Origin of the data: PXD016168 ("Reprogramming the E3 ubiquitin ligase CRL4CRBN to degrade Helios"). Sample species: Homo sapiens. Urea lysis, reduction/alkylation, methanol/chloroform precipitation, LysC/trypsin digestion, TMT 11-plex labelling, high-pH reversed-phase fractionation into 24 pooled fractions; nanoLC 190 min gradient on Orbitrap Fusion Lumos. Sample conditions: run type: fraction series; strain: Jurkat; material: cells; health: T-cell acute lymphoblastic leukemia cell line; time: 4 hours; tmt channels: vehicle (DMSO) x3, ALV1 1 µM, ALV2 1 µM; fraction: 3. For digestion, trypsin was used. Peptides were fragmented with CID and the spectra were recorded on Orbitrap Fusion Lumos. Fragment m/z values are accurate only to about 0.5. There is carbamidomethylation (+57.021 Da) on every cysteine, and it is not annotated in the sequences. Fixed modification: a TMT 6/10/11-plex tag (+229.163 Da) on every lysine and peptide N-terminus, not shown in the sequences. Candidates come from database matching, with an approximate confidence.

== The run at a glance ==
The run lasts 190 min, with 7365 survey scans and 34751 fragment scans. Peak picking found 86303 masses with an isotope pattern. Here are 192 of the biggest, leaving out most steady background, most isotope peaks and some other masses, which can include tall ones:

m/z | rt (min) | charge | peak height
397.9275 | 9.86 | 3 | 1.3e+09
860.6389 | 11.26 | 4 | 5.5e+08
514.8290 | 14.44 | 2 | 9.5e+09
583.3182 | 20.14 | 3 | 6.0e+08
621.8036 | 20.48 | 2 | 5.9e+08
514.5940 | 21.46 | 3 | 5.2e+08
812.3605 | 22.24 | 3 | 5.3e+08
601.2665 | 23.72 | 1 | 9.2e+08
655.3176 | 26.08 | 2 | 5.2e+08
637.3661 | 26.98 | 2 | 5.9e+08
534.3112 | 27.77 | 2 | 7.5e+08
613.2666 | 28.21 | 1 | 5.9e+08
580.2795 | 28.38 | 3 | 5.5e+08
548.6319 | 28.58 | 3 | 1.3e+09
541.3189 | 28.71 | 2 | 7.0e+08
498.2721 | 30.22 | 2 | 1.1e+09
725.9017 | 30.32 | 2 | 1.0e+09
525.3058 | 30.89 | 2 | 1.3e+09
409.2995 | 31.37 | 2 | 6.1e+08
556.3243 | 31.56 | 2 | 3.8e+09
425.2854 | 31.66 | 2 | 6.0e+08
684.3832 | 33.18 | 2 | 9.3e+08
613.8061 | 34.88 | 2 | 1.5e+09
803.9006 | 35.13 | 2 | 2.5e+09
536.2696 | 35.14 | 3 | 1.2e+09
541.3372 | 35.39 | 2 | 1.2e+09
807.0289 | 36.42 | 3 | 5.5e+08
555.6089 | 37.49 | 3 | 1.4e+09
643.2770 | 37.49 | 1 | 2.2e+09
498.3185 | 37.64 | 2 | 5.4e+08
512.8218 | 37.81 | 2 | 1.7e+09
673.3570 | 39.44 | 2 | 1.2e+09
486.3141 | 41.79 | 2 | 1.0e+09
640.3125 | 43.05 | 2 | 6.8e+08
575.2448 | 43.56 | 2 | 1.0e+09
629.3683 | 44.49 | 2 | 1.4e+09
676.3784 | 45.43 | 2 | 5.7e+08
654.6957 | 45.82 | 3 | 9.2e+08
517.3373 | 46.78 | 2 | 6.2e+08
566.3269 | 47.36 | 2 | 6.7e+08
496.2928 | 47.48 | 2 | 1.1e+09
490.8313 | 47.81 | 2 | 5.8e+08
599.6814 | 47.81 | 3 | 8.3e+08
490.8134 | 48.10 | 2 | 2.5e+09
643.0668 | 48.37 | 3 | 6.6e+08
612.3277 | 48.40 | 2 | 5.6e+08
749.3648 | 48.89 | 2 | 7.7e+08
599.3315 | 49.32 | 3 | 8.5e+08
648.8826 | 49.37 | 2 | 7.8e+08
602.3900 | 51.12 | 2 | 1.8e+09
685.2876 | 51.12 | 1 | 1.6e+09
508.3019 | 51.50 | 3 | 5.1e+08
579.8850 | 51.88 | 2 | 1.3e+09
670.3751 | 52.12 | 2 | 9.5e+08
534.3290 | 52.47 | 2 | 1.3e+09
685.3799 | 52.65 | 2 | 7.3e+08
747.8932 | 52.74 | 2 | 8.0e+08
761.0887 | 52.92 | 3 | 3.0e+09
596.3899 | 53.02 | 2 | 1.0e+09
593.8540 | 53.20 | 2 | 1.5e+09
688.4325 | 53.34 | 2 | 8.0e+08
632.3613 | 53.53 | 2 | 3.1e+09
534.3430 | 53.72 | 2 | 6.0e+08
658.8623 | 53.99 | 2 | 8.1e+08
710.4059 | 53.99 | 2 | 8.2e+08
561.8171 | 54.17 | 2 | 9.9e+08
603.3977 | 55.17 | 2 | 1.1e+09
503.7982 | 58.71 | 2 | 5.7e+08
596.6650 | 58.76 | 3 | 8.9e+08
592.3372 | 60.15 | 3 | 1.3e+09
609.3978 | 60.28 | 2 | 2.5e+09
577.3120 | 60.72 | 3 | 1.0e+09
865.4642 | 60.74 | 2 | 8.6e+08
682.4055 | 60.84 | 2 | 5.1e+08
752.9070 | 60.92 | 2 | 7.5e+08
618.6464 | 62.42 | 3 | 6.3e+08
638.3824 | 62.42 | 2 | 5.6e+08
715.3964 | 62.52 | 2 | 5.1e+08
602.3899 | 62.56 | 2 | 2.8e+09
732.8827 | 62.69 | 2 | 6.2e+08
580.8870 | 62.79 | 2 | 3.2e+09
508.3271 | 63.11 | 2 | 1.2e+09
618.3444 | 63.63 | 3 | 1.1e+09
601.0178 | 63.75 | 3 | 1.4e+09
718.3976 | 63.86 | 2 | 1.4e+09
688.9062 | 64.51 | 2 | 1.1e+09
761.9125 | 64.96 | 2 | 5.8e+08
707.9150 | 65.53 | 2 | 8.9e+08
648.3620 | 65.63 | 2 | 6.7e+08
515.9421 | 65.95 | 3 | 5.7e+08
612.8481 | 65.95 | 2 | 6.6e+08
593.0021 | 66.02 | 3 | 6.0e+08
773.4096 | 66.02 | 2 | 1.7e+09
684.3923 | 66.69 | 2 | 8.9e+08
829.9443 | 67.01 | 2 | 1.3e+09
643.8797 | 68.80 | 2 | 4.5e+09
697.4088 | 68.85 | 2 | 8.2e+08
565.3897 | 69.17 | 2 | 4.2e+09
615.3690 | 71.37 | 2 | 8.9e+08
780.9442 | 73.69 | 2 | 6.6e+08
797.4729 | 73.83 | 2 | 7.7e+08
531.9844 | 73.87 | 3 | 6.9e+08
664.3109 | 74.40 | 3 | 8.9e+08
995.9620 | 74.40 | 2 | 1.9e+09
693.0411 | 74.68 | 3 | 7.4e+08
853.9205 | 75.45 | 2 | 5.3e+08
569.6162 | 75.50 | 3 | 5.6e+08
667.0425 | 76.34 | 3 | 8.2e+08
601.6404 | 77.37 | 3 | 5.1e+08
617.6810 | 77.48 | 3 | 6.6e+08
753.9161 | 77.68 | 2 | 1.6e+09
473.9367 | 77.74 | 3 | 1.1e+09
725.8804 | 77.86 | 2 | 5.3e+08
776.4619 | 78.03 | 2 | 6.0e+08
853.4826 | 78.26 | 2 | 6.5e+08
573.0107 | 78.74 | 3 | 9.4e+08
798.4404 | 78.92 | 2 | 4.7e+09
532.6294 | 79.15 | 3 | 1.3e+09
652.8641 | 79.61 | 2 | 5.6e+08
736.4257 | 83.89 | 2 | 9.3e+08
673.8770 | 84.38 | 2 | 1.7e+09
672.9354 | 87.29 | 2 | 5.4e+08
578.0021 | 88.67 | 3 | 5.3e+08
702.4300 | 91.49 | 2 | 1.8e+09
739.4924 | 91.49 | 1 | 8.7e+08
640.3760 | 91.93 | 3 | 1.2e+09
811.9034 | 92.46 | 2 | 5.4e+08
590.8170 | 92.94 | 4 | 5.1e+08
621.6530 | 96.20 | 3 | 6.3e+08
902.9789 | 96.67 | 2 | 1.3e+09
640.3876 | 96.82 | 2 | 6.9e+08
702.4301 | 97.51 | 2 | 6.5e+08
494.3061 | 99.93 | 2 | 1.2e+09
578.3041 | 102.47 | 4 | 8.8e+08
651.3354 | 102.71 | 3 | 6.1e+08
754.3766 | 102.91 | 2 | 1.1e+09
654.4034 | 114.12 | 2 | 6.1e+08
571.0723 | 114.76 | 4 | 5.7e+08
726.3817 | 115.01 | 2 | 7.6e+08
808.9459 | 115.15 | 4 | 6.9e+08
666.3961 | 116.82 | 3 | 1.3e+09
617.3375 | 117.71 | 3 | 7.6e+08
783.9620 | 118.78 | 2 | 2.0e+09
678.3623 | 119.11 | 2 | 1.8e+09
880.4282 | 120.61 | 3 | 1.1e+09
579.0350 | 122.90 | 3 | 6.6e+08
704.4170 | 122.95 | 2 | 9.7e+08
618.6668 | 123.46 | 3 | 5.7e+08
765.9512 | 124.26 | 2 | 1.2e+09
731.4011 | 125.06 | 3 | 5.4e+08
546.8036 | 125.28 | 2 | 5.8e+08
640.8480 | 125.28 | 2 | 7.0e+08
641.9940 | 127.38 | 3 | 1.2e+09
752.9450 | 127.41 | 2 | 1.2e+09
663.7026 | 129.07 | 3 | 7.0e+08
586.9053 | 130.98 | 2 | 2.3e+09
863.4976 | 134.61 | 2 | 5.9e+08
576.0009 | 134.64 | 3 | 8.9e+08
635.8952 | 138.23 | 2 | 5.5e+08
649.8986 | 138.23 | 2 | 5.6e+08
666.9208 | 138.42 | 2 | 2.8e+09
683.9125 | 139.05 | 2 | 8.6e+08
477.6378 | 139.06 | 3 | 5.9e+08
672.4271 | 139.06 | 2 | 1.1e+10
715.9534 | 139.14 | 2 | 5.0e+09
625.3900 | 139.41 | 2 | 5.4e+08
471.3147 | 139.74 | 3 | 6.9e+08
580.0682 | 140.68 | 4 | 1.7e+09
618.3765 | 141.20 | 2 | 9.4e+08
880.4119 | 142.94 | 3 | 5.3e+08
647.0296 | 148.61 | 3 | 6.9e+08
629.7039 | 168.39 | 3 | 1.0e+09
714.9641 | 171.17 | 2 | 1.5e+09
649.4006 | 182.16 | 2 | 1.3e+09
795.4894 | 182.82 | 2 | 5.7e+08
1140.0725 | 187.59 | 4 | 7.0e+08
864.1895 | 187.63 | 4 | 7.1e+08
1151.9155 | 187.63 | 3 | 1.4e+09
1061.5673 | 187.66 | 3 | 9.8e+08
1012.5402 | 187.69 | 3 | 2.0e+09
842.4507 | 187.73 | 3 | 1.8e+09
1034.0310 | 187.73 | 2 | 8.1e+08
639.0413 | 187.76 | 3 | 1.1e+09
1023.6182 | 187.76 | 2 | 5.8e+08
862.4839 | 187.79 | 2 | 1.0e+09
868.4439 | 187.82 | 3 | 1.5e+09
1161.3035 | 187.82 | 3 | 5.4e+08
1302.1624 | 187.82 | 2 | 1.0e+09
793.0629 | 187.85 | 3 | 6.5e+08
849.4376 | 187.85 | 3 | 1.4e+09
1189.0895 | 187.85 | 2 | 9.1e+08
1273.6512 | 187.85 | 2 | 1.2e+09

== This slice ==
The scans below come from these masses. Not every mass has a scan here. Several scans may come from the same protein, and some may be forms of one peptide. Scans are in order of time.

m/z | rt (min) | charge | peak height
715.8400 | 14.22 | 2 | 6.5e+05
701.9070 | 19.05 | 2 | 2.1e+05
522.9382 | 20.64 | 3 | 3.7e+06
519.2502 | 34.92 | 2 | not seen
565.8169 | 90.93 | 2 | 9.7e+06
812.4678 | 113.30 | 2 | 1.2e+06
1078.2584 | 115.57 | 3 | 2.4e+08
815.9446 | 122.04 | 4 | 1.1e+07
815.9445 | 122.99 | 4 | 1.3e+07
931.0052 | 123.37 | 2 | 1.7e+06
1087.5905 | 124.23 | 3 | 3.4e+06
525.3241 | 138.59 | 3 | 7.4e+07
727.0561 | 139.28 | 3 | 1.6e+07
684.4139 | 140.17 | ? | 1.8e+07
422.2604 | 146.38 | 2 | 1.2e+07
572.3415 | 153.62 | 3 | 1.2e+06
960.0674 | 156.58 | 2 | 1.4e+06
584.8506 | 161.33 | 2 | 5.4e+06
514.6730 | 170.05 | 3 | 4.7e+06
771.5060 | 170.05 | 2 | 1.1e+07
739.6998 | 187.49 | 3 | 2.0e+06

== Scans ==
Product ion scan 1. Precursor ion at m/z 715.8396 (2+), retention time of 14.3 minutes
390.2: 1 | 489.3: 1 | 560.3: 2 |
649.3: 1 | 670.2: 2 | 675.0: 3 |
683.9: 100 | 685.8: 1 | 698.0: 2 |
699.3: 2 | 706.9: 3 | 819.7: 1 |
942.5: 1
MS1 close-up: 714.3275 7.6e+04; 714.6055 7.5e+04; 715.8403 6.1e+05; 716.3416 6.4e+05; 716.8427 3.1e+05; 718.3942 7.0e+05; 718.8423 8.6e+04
Proposed peptide: CVAYTGNNM(+15.99)R
How sure: 0.90
Competing matches: nothing close
Source protein: Kinesin-like protein KIF3A (KIF3A, Q9Y496)
Peak labels: 706.9 prec-18^2+

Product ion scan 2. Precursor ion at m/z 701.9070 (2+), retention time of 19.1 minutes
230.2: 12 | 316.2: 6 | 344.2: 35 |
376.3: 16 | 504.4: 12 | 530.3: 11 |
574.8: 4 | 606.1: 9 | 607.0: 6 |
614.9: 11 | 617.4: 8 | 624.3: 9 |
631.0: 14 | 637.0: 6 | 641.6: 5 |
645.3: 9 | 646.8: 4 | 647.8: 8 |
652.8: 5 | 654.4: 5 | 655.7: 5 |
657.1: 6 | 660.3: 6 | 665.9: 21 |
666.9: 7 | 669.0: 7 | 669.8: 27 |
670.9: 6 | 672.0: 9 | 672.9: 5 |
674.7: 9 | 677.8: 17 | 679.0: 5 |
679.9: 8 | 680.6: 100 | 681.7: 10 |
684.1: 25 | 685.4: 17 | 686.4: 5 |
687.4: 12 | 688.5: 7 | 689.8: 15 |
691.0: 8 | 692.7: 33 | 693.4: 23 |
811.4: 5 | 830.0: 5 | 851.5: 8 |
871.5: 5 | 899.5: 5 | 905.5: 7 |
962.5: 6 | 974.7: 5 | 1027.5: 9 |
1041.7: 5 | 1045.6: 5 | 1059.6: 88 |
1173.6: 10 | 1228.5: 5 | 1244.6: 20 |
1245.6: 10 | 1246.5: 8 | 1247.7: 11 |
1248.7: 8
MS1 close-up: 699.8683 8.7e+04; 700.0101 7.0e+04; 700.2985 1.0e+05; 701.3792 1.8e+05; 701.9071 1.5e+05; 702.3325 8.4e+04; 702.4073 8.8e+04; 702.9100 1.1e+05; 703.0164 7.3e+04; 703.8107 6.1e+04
Proposed peptide: NPGSSNLQK
How sure: 0.99
Competing matches: nothing close
Source protein: Transcriptional repressor NF-X1 (NFX1, Q12986)
Peak labels: 316.2 a1, 344.2 b1, 376.3 y1, 504.4 y2, 530.3 y8^2+, 617.4 y3, 654.4 b5-18, 692.7 prec-18^2+, 871.5 a7, 899.5 b7, 905.5 y6, 962.5 y7, 1027.5 b8, 1059.6 y8

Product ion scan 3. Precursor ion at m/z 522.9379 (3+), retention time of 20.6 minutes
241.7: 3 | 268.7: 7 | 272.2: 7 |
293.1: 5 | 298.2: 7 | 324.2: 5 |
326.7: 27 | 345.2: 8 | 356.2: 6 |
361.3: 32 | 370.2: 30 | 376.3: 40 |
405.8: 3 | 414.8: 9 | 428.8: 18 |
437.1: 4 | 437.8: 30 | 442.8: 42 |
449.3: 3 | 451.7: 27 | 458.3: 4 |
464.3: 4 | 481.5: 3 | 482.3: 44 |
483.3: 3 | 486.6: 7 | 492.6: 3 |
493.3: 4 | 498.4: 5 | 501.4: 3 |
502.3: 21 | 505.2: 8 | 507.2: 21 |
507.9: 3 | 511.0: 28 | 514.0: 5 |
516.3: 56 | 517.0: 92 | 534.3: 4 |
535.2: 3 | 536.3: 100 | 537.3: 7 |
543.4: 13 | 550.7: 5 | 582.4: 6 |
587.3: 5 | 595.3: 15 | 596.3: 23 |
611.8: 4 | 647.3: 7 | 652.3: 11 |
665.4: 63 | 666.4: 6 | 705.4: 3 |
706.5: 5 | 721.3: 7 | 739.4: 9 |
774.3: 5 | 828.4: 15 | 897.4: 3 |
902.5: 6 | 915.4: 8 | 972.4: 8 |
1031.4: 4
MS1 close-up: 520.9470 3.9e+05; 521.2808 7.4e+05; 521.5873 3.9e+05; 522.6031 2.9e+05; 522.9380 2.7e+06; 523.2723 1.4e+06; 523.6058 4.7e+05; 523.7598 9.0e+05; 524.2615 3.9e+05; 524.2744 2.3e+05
Proposed peptide: N(+0.98)HLGSYECK
How sure: 0.99
Competing matches: nothing close
Source protein: Splicing factor 3A subunit 2 (SF3A2, Q15428)
Peak labels: 241.7 b2^2+, 268.7 y2^2+, 298.2 b3^2+, 326.7 b4^2+, 345.2 b1, 361.3 b5-18^2+, 370.2 b5^2+, 376.3 y1, 414.8 y4^2+, 442.8 b6-18^2+, 451.7 b6^2+, 458.3 y5^2+, 464.3 b2-18, 482.3 b2, 483.3 b2 M+1, 507.2 b7-18^2+, 516.3 b7^2+, 517.0 prec-18^3+, 536.3 y2, 537.3 y2 M+1, 543.4 y7^2+, 595.3 b3, 596.3 b8^2+, 611.8 y8^2+, 647.3 y3-18, 652.3 b4, 665.4 y3, 666.4 y3 M+1, 739.4 b5, 828.4 y4, 897.4 y5-18, 902.5 b6, 915.4 y5, 972.4 y6, 1031.4 b7

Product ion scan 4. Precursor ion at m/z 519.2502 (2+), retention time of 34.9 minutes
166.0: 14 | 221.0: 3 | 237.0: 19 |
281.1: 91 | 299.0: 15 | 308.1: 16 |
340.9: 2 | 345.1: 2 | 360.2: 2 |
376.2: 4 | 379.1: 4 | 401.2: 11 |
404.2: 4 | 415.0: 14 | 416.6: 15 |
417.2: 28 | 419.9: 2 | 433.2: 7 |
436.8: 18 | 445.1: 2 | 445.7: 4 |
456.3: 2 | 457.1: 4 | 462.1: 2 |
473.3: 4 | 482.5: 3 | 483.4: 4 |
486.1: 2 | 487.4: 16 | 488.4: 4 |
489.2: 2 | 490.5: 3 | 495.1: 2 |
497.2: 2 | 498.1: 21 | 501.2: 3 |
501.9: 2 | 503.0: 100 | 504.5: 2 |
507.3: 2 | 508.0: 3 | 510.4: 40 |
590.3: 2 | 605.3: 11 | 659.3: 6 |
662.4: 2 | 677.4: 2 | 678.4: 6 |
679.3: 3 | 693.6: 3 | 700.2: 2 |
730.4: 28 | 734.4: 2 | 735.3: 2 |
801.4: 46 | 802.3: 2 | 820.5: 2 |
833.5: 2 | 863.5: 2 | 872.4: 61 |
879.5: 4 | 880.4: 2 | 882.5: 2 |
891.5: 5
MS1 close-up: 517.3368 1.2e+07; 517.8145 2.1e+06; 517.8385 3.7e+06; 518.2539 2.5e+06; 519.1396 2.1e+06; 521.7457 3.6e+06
Proposed peptide: DQWAAAM(+15.99)
How sure: 0.99
Competing matches: nothing close
Source protein: Ubiquitin-conjugating enzyme E2 K (UBE2K, P61086)
Peak labels: 166.0 y1, 237.0 y2, 308.1 y3, 345.1 b1, 379.1 y4, 473.3 b2, 510.4 prec-18^2+, 659.3 b3, 730.4 b4, 801.4 b5, 802.3 b5 M+1, 872.4 b6

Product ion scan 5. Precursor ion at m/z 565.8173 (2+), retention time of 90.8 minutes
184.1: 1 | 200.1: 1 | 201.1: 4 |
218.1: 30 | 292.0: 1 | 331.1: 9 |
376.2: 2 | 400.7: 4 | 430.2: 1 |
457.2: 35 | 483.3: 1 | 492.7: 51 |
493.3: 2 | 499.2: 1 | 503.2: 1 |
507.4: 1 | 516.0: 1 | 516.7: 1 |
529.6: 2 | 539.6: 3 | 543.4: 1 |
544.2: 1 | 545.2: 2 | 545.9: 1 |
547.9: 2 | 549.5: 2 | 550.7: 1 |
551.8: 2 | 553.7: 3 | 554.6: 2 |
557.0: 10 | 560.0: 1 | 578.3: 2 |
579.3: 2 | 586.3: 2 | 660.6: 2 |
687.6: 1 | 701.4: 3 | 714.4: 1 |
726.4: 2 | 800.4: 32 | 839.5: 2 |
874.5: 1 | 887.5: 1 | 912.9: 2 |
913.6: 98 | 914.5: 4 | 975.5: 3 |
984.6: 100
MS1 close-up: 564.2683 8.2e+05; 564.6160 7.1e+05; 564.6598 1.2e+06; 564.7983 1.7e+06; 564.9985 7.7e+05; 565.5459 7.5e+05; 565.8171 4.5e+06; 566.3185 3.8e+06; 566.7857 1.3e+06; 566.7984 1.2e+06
Proposed peptide: NIEDVIAQ
How sure: 0.99
Competing matches: nothing close
Source protein: Large ribosomal subunit protein P2 (RPLP2, P05387)
Peak labels: 201.1 y2-17, 218.1 y2, 331.1 y3, 457.2 b2, 545.2 y5, 557.0 prec-18^2+, 701.4 b4, 800.4 b5, 913.6 b6, 914.5 b6 M+1, 984.6 b7

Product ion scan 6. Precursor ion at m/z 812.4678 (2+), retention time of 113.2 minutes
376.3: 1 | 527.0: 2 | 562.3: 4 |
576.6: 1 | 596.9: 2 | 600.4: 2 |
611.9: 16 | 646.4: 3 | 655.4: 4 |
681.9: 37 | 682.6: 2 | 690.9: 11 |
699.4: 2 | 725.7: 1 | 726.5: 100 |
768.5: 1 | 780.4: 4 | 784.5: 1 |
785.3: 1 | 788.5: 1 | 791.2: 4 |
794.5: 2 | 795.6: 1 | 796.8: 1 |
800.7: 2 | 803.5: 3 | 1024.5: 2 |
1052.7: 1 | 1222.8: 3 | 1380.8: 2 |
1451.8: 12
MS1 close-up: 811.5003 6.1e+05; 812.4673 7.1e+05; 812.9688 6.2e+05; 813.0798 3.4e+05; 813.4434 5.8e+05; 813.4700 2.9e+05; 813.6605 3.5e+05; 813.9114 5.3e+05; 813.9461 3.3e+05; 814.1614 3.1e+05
Proposed peptide: LASVPAGGAVAVSAAPG
How sure: 0.90
Competing matches: nothing close
Source protein: Large ribosomal subunit protein P2 (RPLP2, P05387)
Peak labels: 600.4 b4, 803.5 prec-18^2+, 1052.7 b10, 1222.8 b12, 1380.8 b14, 1451.8 b15

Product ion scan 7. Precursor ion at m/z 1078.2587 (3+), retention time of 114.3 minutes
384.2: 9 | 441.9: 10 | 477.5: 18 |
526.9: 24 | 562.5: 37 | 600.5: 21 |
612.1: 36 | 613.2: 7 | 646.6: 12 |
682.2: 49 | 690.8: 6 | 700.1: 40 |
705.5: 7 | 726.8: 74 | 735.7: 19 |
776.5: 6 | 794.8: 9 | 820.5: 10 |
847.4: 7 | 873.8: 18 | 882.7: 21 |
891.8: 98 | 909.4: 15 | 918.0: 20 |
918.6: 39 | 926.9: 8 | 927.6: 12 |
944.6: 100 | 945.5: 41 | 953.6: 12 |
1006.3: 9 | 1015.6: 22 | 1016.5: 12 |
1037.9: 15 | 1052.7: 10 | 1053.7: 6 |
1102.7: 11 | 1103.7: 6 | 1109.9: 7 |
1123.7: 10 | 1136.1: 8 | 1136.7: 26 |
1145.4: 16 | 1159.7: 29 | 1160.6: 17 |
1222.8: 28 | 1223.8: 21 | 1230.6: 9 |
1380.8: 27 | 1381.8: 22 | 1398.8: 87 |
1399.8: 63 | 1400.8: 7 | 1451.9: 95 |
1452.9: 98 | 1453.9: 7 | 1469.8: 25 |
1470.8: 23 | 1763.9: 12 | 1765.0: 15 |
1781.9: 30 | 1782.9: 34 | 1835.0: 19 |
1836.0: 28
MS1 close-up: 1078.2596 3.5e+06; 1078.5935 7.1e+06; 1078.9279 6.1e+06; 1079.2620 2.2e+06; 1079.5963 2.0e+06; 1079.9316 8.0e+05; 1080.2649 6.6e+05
Relative to scan 6, the neutral mass is about 1608.83 Da heavier. The peaks in common include scan 6's b4, b10, b12, b14 and b15.
Proposed peptide: LASVPAGGAVAVSAAPGSAAPAAGSAPAAAEEK
How sure: 0.99
Competing matches: nothing close
Source protein: Large ribosomal subunit protein P2 (RPLP2, P05387)
Peak labels: 441.9 b8^2+, 477.5 b9^2+, 526.9 b10^2+, 562.5 b11^2+, 600.5 b4, 612.1 b12^2+, 700.1 y13^2+, 705.5 y4, 735.7 y14^2+, 776.5 y5, 873.8 b19-18^2+, 891.8 y18^2+, 918.0 b20^2+ or y19-18^2+, 926.9 y19^2+, 944.6 y7, 945.5 y7 M+1, 953.6 b9, 1006.3 y21^2+, 1015.6 y8, 1016.5 y8 M+1, 1037.9 b23^2+, 1052.7 b10, 1053.7 b10 M+1, 1102.7 y9, 1103.7 y9 M+1, 1109.9 b25^2+, 1123.7 b11, 1136.1 b26-18^2+, 1145.4 b26^2+, 1159.7 y10, 1160.6 y10 M+1, 1222.8 b12, 1223.8 b12 M+1, 1230.6 y11, 1380.8 b14, 1381.8 b14 M+1, 1398.8 y13, 1399.8 y13 M+1, 1451.9 b15, 1469.8 y14, 1470.8 y14 M+1, 1763.9 b19 or y18-18, 1765.0 y18-17, 1781.9 y18, 1782.9 y18 M+1, 1835.0 b20 or y19-18, 1836.0 y19-17

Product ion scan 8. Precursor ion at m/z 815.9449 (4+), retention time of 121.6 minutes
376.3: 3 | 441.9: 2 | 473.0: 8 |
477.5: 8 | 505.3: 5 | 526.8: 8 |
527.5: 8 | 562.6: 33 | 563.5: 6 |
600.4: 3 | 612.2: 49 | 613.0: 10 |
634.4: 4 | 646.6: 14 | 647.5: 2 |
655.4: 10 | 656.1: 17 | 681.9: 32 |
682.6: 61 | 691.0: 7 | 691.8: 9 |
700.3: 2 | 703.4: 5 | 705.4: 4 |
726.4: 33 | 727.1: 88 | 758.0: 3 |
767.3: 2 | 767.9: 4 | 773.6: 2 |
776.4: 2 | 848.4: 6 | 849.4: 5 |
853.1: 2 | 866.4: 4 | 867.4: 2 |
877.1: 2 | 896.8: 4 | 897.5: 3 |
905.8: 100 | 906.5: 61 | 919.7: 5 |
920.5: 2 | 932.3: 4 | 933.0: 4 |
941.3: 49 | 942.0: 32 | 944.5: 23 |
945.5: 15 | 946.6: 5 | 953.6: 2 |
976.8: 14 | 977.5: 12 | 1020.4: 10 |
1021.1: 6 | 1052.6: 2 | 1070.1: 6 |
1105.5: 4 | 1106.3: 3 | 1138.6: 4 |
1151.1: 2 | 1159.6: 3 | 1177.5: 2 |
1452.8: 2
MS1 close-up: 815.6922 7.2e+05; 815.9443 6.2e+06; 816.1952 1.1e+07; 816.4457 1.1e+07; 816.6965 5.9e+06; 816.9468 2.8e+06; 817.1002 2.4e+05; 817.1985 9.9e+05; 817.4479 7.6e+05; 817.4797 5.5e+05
Proposed peptide: LASVPAGGAVAVSAAPGS(+27.99)AAPAAGSAPAAAEEK
How sure: 0.35
Competing matches: other [0.65]
Source protein: Large ribosomal subunit protein P2 (RPLP2, P05387), if the peptide is right
Peak labels: 376.3 y1, 505.3 y2, 562.6 b11^2+, 600.4 b4, 634.4 y3, 655.4 b13^2+, 705.4 y4, 726.4 b15^2+, 776.4 y5, 905.8 y18^2+, 941.3 y19^2+, 944.5 y7, 945.5 y7 M+1, 953.6 b9, 976.8 y20^2+, 1020.4 y21^2+, 1052.6 b10, 1159.6 y10, 1452.8 y14-17

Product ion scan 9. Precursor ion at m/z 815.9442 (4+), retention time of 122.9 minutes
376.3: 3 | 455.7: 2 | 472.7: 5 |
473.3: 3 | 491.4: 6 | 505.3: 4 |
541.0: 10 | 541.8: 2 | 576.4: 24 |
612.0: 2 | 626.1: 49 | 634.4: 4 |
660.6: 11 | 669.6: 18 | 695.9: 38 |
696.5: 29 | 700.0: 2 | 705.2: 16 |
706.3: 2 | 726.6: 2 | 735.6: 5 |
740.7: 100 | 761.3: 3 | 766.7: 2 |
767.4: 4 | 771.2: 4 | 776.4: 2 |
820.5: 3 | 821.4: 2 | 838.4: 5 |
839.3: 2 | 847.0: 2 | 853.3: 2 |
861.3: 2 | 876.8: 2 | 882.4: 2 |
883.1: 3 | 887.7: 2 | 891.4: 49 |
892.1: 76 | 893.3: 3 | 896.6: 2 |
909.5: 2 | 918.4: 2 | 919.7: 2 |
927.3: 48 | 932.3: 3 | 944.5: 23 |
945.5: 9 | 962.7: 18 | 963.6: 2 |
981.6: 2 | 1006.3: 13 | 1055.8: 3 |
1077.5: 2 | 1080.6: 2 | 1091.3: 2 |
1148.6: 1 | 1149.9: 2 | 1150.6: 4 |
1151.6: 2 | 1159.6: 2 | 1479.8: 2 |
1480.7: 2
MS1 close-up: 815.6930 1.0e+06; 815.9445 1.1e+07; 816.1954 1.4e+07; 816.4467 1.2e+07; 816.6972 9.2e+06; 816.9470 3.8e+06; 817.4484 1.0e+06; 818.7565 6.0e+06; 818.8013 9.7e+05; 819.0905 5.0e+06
Relative to scan 7, the neutral mass is about 27.99 Da heavier. Recurring here: that scan's y5, y7, y13^2+, y14^2+, y18^2+, y19^2+ and y21^2+. Moved by the same mass, divided by the ion's charge: scan 7's b9 to 981.6, b10 to 1080.6, b10^2+ to 541.0, b11^2+ to 576.4, b12^2+ to 626.1.
Proposed peptide: LAS(+27.99)VPAGGAVAVSAAPGSAAPAAGSAPAAAEEK
How sure: 0.80
Competing matches: other [0.20]
Source protein: Large ribosomal subunit protein P2 (RPLP2, P05387), if the peptide is right
Peak labels: 376.3 y1, 505.3 y2, 541.0 b10^2+, 576.4 b11^2+, 626.1 b12^2+, 634.4 y3, 669.6 b13^2+, 700.0 y13^2+, 705.2 y4 or b14^2+, 735.6 y14^2+, 740.7 b15^2+, 771.2 y15^2+, 776.4 y5, 891.4 y18^2+, 927.3 y19^2+, 944.5 y7, 945.5 y7 M+1, 962.7 y20^2+, 981.6 b9, 1006.3 y21^2+, 1055.8 y22^2+, 1080.6 b10, 1091.3 y23^2+, 1479.8 b15, 1480.7 b15 M+1

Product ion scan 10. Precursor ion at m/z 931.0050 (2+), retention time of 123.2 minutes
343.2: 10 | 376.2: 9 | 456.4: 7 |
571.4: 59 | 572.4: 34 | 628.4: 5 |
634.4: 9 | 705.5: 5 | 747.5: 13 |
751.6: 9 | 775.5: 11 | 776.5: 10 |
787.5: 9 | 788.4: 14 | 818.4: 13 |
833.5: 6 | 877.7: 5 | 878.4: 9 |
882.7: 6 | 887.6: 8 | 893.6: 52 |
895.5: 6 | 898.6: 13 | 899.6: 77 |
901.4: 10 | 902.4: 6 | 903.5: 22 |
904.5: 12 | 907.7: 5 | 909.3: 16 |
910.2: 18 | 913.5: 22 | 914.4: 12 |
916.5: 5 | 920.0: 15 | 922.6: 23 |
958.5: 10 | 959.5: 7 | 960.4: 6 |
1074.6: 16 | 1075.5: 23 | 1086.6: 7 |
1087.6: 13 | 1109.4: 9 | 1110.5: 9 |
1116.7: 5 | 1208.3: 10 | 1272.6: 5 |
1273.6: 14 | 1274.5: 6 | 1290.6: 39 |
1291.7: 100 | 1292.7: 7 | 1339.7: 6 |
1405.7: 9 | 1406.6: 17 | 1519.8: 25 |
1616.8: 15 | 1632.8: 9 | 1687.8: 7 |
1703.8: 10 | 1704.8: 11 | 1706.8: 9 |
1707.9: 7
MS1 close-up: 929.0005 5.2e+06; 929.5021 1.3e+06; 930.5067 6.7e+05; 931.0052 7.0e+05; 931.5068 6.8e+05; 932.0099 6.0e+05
Proposed peptide: LLDGFQGNPTTLEAR
How sure: 0.99
Competing matches: nothing close
Source protein: Queuine tRNA-ribosyltransferase accessory subunit 2 (QTRT2, Q9H974)
Peak labels: 343.2 b1, 456.4 b2, 571.4 b3, 628.4 b4, 747.5 a5, 775.5 b5, 787.5 y7, 901.4 y8, 902.4 y8 M+1, 903.5 b6, 904.5 b6 M+1, 958.5 y9, 959.5 y9 M+1, 1074.6 b8, 1086.6 y10, 1273.6 y12-17, 1274.5 y12-17 M+1, 1290.6 y12, 1405.7 y13

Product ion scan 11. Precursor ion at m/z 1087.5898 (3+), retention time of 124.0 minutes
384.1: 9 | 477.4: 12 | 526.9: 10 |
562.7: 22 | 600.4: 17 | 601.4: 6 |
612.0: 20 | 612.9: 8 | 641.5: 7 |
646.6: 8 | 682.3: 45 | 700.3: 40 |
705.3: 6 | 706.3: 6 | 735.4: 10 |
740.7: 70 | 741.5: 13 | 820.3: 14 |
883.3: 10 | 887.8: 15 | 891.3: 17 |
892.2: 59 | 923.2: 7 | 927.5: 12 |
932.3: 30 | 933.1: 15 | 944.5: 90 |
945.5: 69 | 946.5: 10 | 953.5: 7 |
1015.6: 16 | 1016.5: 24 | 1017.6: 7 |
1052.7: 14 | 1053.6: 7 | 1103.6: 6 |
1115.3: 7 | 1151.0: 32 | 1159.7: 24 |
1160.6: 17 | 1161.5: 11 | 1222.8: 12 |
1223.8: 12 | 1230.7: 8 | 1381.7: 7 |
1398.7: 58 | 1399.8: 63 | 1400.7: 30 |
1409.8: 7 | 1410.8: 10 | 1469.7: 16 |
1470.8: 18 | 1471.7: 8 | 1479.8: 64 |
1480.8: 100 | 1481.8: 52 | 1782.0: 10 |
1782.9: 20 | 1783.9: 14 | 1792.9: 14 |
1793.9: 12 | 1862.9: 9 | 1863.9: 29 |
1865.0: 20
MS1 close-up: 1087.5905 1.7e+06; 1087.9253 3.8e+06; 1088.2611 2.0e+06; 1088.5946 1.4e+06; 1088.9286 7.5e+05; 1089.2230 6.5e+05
Proposed peptide: LASVPAGGAVAVS(+27.99)AAPGSAAPAAGSAPAAAEEK
How sure: 0.40
Competing matches: other [0.60]
Source protein: Large ribosomal subunit protein P2 (RPLP2, P05387), if the peptide is right
Peak labels: 477.4 b9^2+, 526.9 b10^2+, 600.4 b4, 601.4 b4 M+1, 612.0 b12^2+, 700.3 y13^2+, 705.3 y4, 735.4 y14^2+, 891.3 y18^2+, 923.2 b20-18^2+, 932.3 b20^2+, 944.5 y7, 945.5 y7 M+1, 953.5 b9, 1015.6 y8, 1016.5 b22^2+, 1052.7 b10, 1053.6 b10 M+1, 1222.8 b12, 1230.7 y11, 1381.7 y13-17, 1398.7 y13, 1399.8 y13 M+1, 1469.7 y14, 1470.8 y14 M+1, 1479.8 b15, 1782.0 y18

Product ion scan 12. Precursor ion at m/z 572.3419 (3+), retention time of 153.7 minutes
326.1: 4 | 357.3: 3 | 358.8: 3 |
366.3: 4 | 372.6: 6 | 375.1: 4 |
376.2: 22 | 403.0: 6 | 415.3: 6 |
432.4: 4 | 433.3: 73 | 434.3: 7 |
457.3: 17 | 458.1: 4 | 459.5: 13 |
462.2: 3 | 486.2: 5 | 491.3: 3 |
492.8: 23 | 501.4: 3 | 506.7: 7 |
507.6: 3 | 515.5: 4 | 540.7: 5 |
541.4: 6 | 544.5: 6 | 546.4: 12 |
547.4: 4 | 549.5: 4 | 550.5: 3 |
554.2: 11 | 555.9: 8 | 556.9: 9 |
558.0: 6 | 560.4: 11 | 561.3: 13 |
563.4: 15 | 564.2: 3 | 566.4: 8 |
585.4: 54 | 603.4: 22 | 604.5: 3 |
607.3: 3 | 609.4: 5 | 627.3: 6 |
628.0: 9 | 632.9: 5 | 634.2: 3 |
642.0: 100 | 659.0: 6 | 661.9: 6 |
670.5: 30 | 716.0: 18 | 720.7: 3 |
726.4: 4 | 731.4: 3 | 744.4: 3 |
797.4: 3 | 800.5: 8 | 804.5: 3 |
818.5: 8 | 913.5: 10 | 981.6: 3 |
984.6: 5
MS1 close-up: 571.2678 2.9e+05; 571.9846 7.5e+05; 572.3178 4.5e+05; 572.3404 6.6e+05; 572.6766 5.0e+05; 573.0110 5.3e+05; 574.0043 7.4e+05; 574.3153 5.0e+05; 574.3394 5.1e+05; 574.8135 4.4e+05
Compared with scan 5, this peptide measures about 584.38 Da heavier. Shared peaks include that scan's b5, b6 and b7.
Proposed peptide: NIEDVIAQGIGK
How sure: 0.99
Competing matches: nothing close
Source protein: Large ribosomal subunit protein P2 (RPLP2, P05387)
Peak labels: 376.2 y1, 415.3 y2-18, 433.3 y2, 434.3 y2 M+1, 457.3 b2 or b6^2+, 492.8 b7^2+, 546.4 y3, 547.4 y3 M+1, 566.4 prec-18^3+, 585.4 b9^2+ or y4-18, 603.4 y4, 604.5 y4 M+1, 642.0 b10^2+, 670.5 b11^2+, 731.4 y5, 800.5 b5, 913.5 b6, 984.6 b7

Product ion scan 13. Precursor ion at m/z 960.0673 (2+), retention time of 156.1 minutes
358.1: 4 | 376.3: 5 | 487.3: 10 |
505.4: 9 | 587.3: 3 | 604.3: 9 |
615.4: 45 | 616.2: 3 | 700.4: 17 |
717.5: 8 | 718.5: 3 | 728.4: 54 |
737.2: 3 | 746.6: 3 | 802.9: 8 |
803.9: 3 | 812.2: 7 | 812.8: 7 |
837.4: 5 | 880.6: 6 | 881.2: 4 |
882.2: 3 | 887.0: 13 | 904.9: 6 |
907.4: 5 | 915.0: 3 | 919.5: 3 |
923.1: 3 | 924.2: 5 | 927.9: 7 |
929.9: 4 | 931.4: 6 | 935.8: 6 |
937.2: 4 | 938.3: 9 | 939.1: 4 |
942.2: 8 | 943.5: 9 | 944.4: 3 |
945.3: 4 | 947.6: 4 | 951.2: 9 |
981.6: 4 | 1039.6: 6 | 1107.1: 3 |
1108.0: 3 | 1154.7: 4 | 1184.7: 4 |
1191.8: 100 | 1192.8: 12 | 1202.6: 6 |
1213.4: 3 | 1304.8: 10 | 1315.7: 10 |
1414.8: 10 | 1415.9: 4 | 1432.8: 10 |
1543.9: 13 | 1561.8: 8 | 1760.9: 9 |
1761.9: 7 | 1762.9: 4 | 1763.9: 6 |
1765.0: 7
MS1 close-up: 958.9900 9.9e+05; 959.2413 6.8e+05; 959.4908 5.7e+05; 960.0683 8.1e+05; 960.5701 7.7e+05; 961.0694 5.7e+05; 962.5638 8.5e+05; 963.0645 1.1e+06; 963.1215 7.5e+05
Proposed peptide: QEQIPLTYIVEK
How sure: 0.99
Competing matches: nothing close
Source protein: Metalloendopeptidase OMA1, mitochondrial (OMA1, Q96E52)
Peak labels: 358.1 b1, 376.3 y1, 487.3 b2, 505.4 y2, 604.3 y3, 615.4 b3, 616.2 b3 M+1, 700.4 a4, 717.5 y4, 718.5 y4 M+1, 728.4 b4, 880.6 y5, 951.2 prec-18^2+, 981.6 y6, 1039.6 b7, 1184.7 b8-18, 1191.8 y8, 1192.8 y8 M+1, 1202.6 b8, 1304.8 y9, 1315.7 b9, 1414.8 b10, 1432.8 y10, 1543.9 b11, 1561.8 y11

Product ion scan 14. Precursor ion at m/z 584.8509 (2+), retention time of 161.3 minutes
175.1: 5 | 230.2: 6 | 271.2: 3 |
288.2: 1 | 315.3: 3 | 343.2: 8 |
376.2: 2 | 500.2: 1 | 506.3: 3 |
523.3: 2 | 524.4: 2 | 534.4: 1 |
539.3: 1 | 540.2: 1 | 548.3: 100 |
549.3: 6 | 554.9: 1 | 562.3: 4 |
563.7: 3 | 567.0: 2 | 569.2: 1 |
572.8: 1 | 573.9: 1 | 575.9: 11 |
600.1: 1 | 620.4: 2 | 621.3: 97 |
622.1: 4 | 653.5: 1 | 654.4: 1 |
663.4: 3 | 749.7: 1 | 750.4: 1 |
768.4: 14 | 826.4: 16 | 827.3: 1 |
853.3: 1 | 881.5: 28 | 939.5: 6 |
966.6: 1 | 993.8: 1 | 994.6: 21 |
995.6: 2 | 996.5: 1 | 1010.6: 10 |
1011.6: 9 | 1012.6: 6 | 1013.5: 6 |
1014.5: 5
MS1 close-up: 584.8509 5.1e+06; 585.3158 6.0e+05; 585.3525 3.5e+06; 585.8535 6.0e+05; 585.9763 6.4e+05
Proposed peptide: IYDFLIR
How sure: 0.99
Competing matches: nothing close
Source protein: Transcriptional adapter 2-alpha (TADA2A, O75478)
Peak labels: 175.1 y1, 271.2 y2-17, 288.2 y2, 315.3 a1, 343.2 b1, 506.3 b2, 548.3 y4, 549.3 y4 M+1, 575.9 prec-18^2+, 621.3 b3, 663.4 y5, 768.4 b4, 826.4 y6, 827.3 y6 M+1, 881.5 b5, 994.6 b6, 995.6 b6 M+1

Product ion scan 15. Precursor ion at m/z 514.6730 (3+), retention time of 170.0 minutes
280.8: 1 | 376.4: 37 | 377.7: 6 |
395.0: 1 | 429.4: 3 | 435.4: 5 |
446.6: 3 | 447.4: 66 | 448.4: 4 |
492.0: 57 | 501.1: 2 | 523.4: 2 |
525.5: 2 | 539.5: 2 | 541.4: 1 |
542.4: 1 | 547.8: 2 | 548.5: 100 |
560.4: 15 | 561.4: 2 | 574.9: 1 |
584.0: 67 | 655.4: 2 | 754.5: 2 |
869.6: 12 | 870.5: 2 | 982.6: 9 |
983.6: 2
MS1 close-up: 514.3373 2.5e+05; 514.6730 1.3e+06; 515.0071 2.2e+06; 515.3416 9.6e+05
Proposed peptide: VIVGGVDLLAK
How sure: 0.99
Competing matches: nothing close
Source protein: Kinesin-like protein KIF3A (KIF3A, Q9Y496)
Peak labels: 376.4 y1, 377.7 b6^2+, 429.4 y2-18, 447.4 y2, 448.4 y2 M+1, 492.0 b8^2+, 539.5 b9-18^2+, 541.4 b3, 548.5 b9^2+, 560.4 y3, 561.4 y3 M+1, 584.0 b10^2+, 754.5 b6, 869.6 b7, 870.5 b7 M+1, 982.6 b8

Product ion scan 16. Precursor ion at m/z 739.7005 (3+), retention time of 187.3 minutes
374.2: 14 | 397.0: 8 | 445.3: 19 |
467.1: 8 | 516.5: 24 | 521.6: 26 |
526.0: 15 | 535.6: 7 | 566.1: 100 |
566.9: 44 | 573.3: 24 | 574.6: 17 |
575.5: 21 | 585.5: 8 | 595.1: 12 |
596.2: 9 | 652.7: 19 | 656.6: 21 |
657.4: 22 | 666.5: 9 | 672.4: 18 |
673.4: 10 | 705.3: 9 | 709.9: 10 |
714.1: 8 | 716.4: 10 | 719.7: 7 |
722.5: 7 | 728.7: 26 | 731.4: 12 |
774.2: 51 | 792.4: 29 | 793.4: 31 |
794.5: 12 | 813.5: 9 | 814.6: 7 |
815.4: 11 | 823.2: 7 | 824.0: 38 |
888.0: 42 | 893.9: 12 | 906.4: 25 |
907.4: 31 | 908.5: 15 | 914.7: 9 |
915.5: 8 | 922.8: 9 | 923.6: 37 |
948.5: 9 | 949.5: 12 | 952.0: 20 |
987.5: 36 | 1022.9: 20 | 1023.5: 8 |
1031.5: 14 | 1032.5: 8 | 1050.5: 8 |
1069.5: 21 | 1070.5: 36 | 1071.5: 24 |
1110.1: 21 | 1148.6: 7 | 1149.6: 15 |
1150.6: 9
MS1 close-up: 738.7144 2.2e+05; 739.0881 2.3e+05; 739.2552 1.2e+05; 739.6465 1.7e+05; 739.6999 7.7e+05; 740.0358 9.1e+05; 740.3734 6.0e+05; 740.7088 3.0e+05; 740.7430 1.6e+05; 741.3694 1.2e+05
Proposed peptide: FNVDGWTVYNPVEEYR
How sure: 0.99
Competing matches: nothing close
Source protein: Myotubularin (MTM1, Q13496)
Peak labels: 467.1 y3, 535.6 y8^2+, 566.1 b8-18^2+, 573.3 b3-17, 656.6 b9^2+, 705.3 b4, 728.7 y11^2+, 792.4 y6, 906.4 y7, 948.5 b6, 1031.5 b7-18, 1069.5 y8, 1148.6 b8

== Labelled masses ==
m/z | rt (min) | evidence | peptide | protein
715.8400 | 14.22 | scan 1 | CVAYTGNNM(+15.99)R | KIF3A
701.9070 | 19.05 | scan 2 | NPGSSNLQK | NFX1
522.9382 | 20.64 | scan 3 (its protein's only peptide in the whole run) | N(+0.98)HLGSYECK | SF3A2 (rests on one peptide)
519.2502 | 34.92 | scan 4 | DQWAAAM(+15.99) | UBE2K
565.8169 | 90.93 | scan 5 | NIEDVIAQ | RPLP2
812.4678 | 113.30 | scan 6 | LASVPAGGAVAVSAAPG | RPLP2
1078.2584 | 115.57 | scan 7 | LASVPAGGAVAVSAAPGSAAPAAGSAPAAAEEK | RPLP2
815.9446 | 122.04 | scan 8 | LASVPAGGAVAVSAAPGS(+27.99)AAPAAGSAPAAAEEK (only a guess) | RPLP2, if the peptide is right
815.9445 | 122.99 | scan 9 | LAS(+27.99)VPAGGAVAVSAAPGSAAPAAGSAPAAAEEK (uncertain) | RPLP2, if the peptide is right
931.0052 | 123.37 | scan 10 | LLDGFQGNPTTLEAR | QTRT2
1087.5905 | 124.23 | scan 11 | LASVPAGGAVAVS(+27.99)AAPGSAAPAAGSAPAAAEEK (only a guess) | RPLP2, if the peptide is right
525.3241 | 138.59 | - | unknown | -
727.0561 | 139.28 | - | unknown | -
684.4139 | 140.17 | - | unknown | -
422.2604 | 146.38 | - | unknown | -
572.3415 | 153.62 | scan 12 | NIEDVIAQGIGK | RPLP2
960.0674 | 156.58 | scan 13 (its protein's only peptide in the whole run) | QEQIPLTYIVEK | OMA1 (rests on one peptide)
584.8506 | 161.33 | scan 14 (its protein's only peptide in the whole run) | IYDFLIR | TADA2A (rests on one peptide)
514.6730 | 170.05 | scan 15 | VIVGGVDLLAK | KIF3A
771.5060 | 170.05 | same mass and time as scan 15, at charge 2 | VIVGGVDLLAK | KIF3A
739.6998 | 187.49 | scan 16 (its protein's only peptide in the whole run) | FNVDGWTVYNPVEEYR | MTM1 (rests on one peptide)

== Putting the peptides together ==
- Scans 1 and 15: 2 peptides of Kinesin-like protein KIF3A (KIF3A, Q9Y496). These scans cover residues 479-489 and 621-630 of its 699 residues.
- Scans 5, 6, 7 and 12: 4 peptides of Large ribosomal subunit protein P2 (RPLP2, P05387). These scans cover residues 50-94 of its 115 residues. Scans 8, 9 and 11 may belong here too.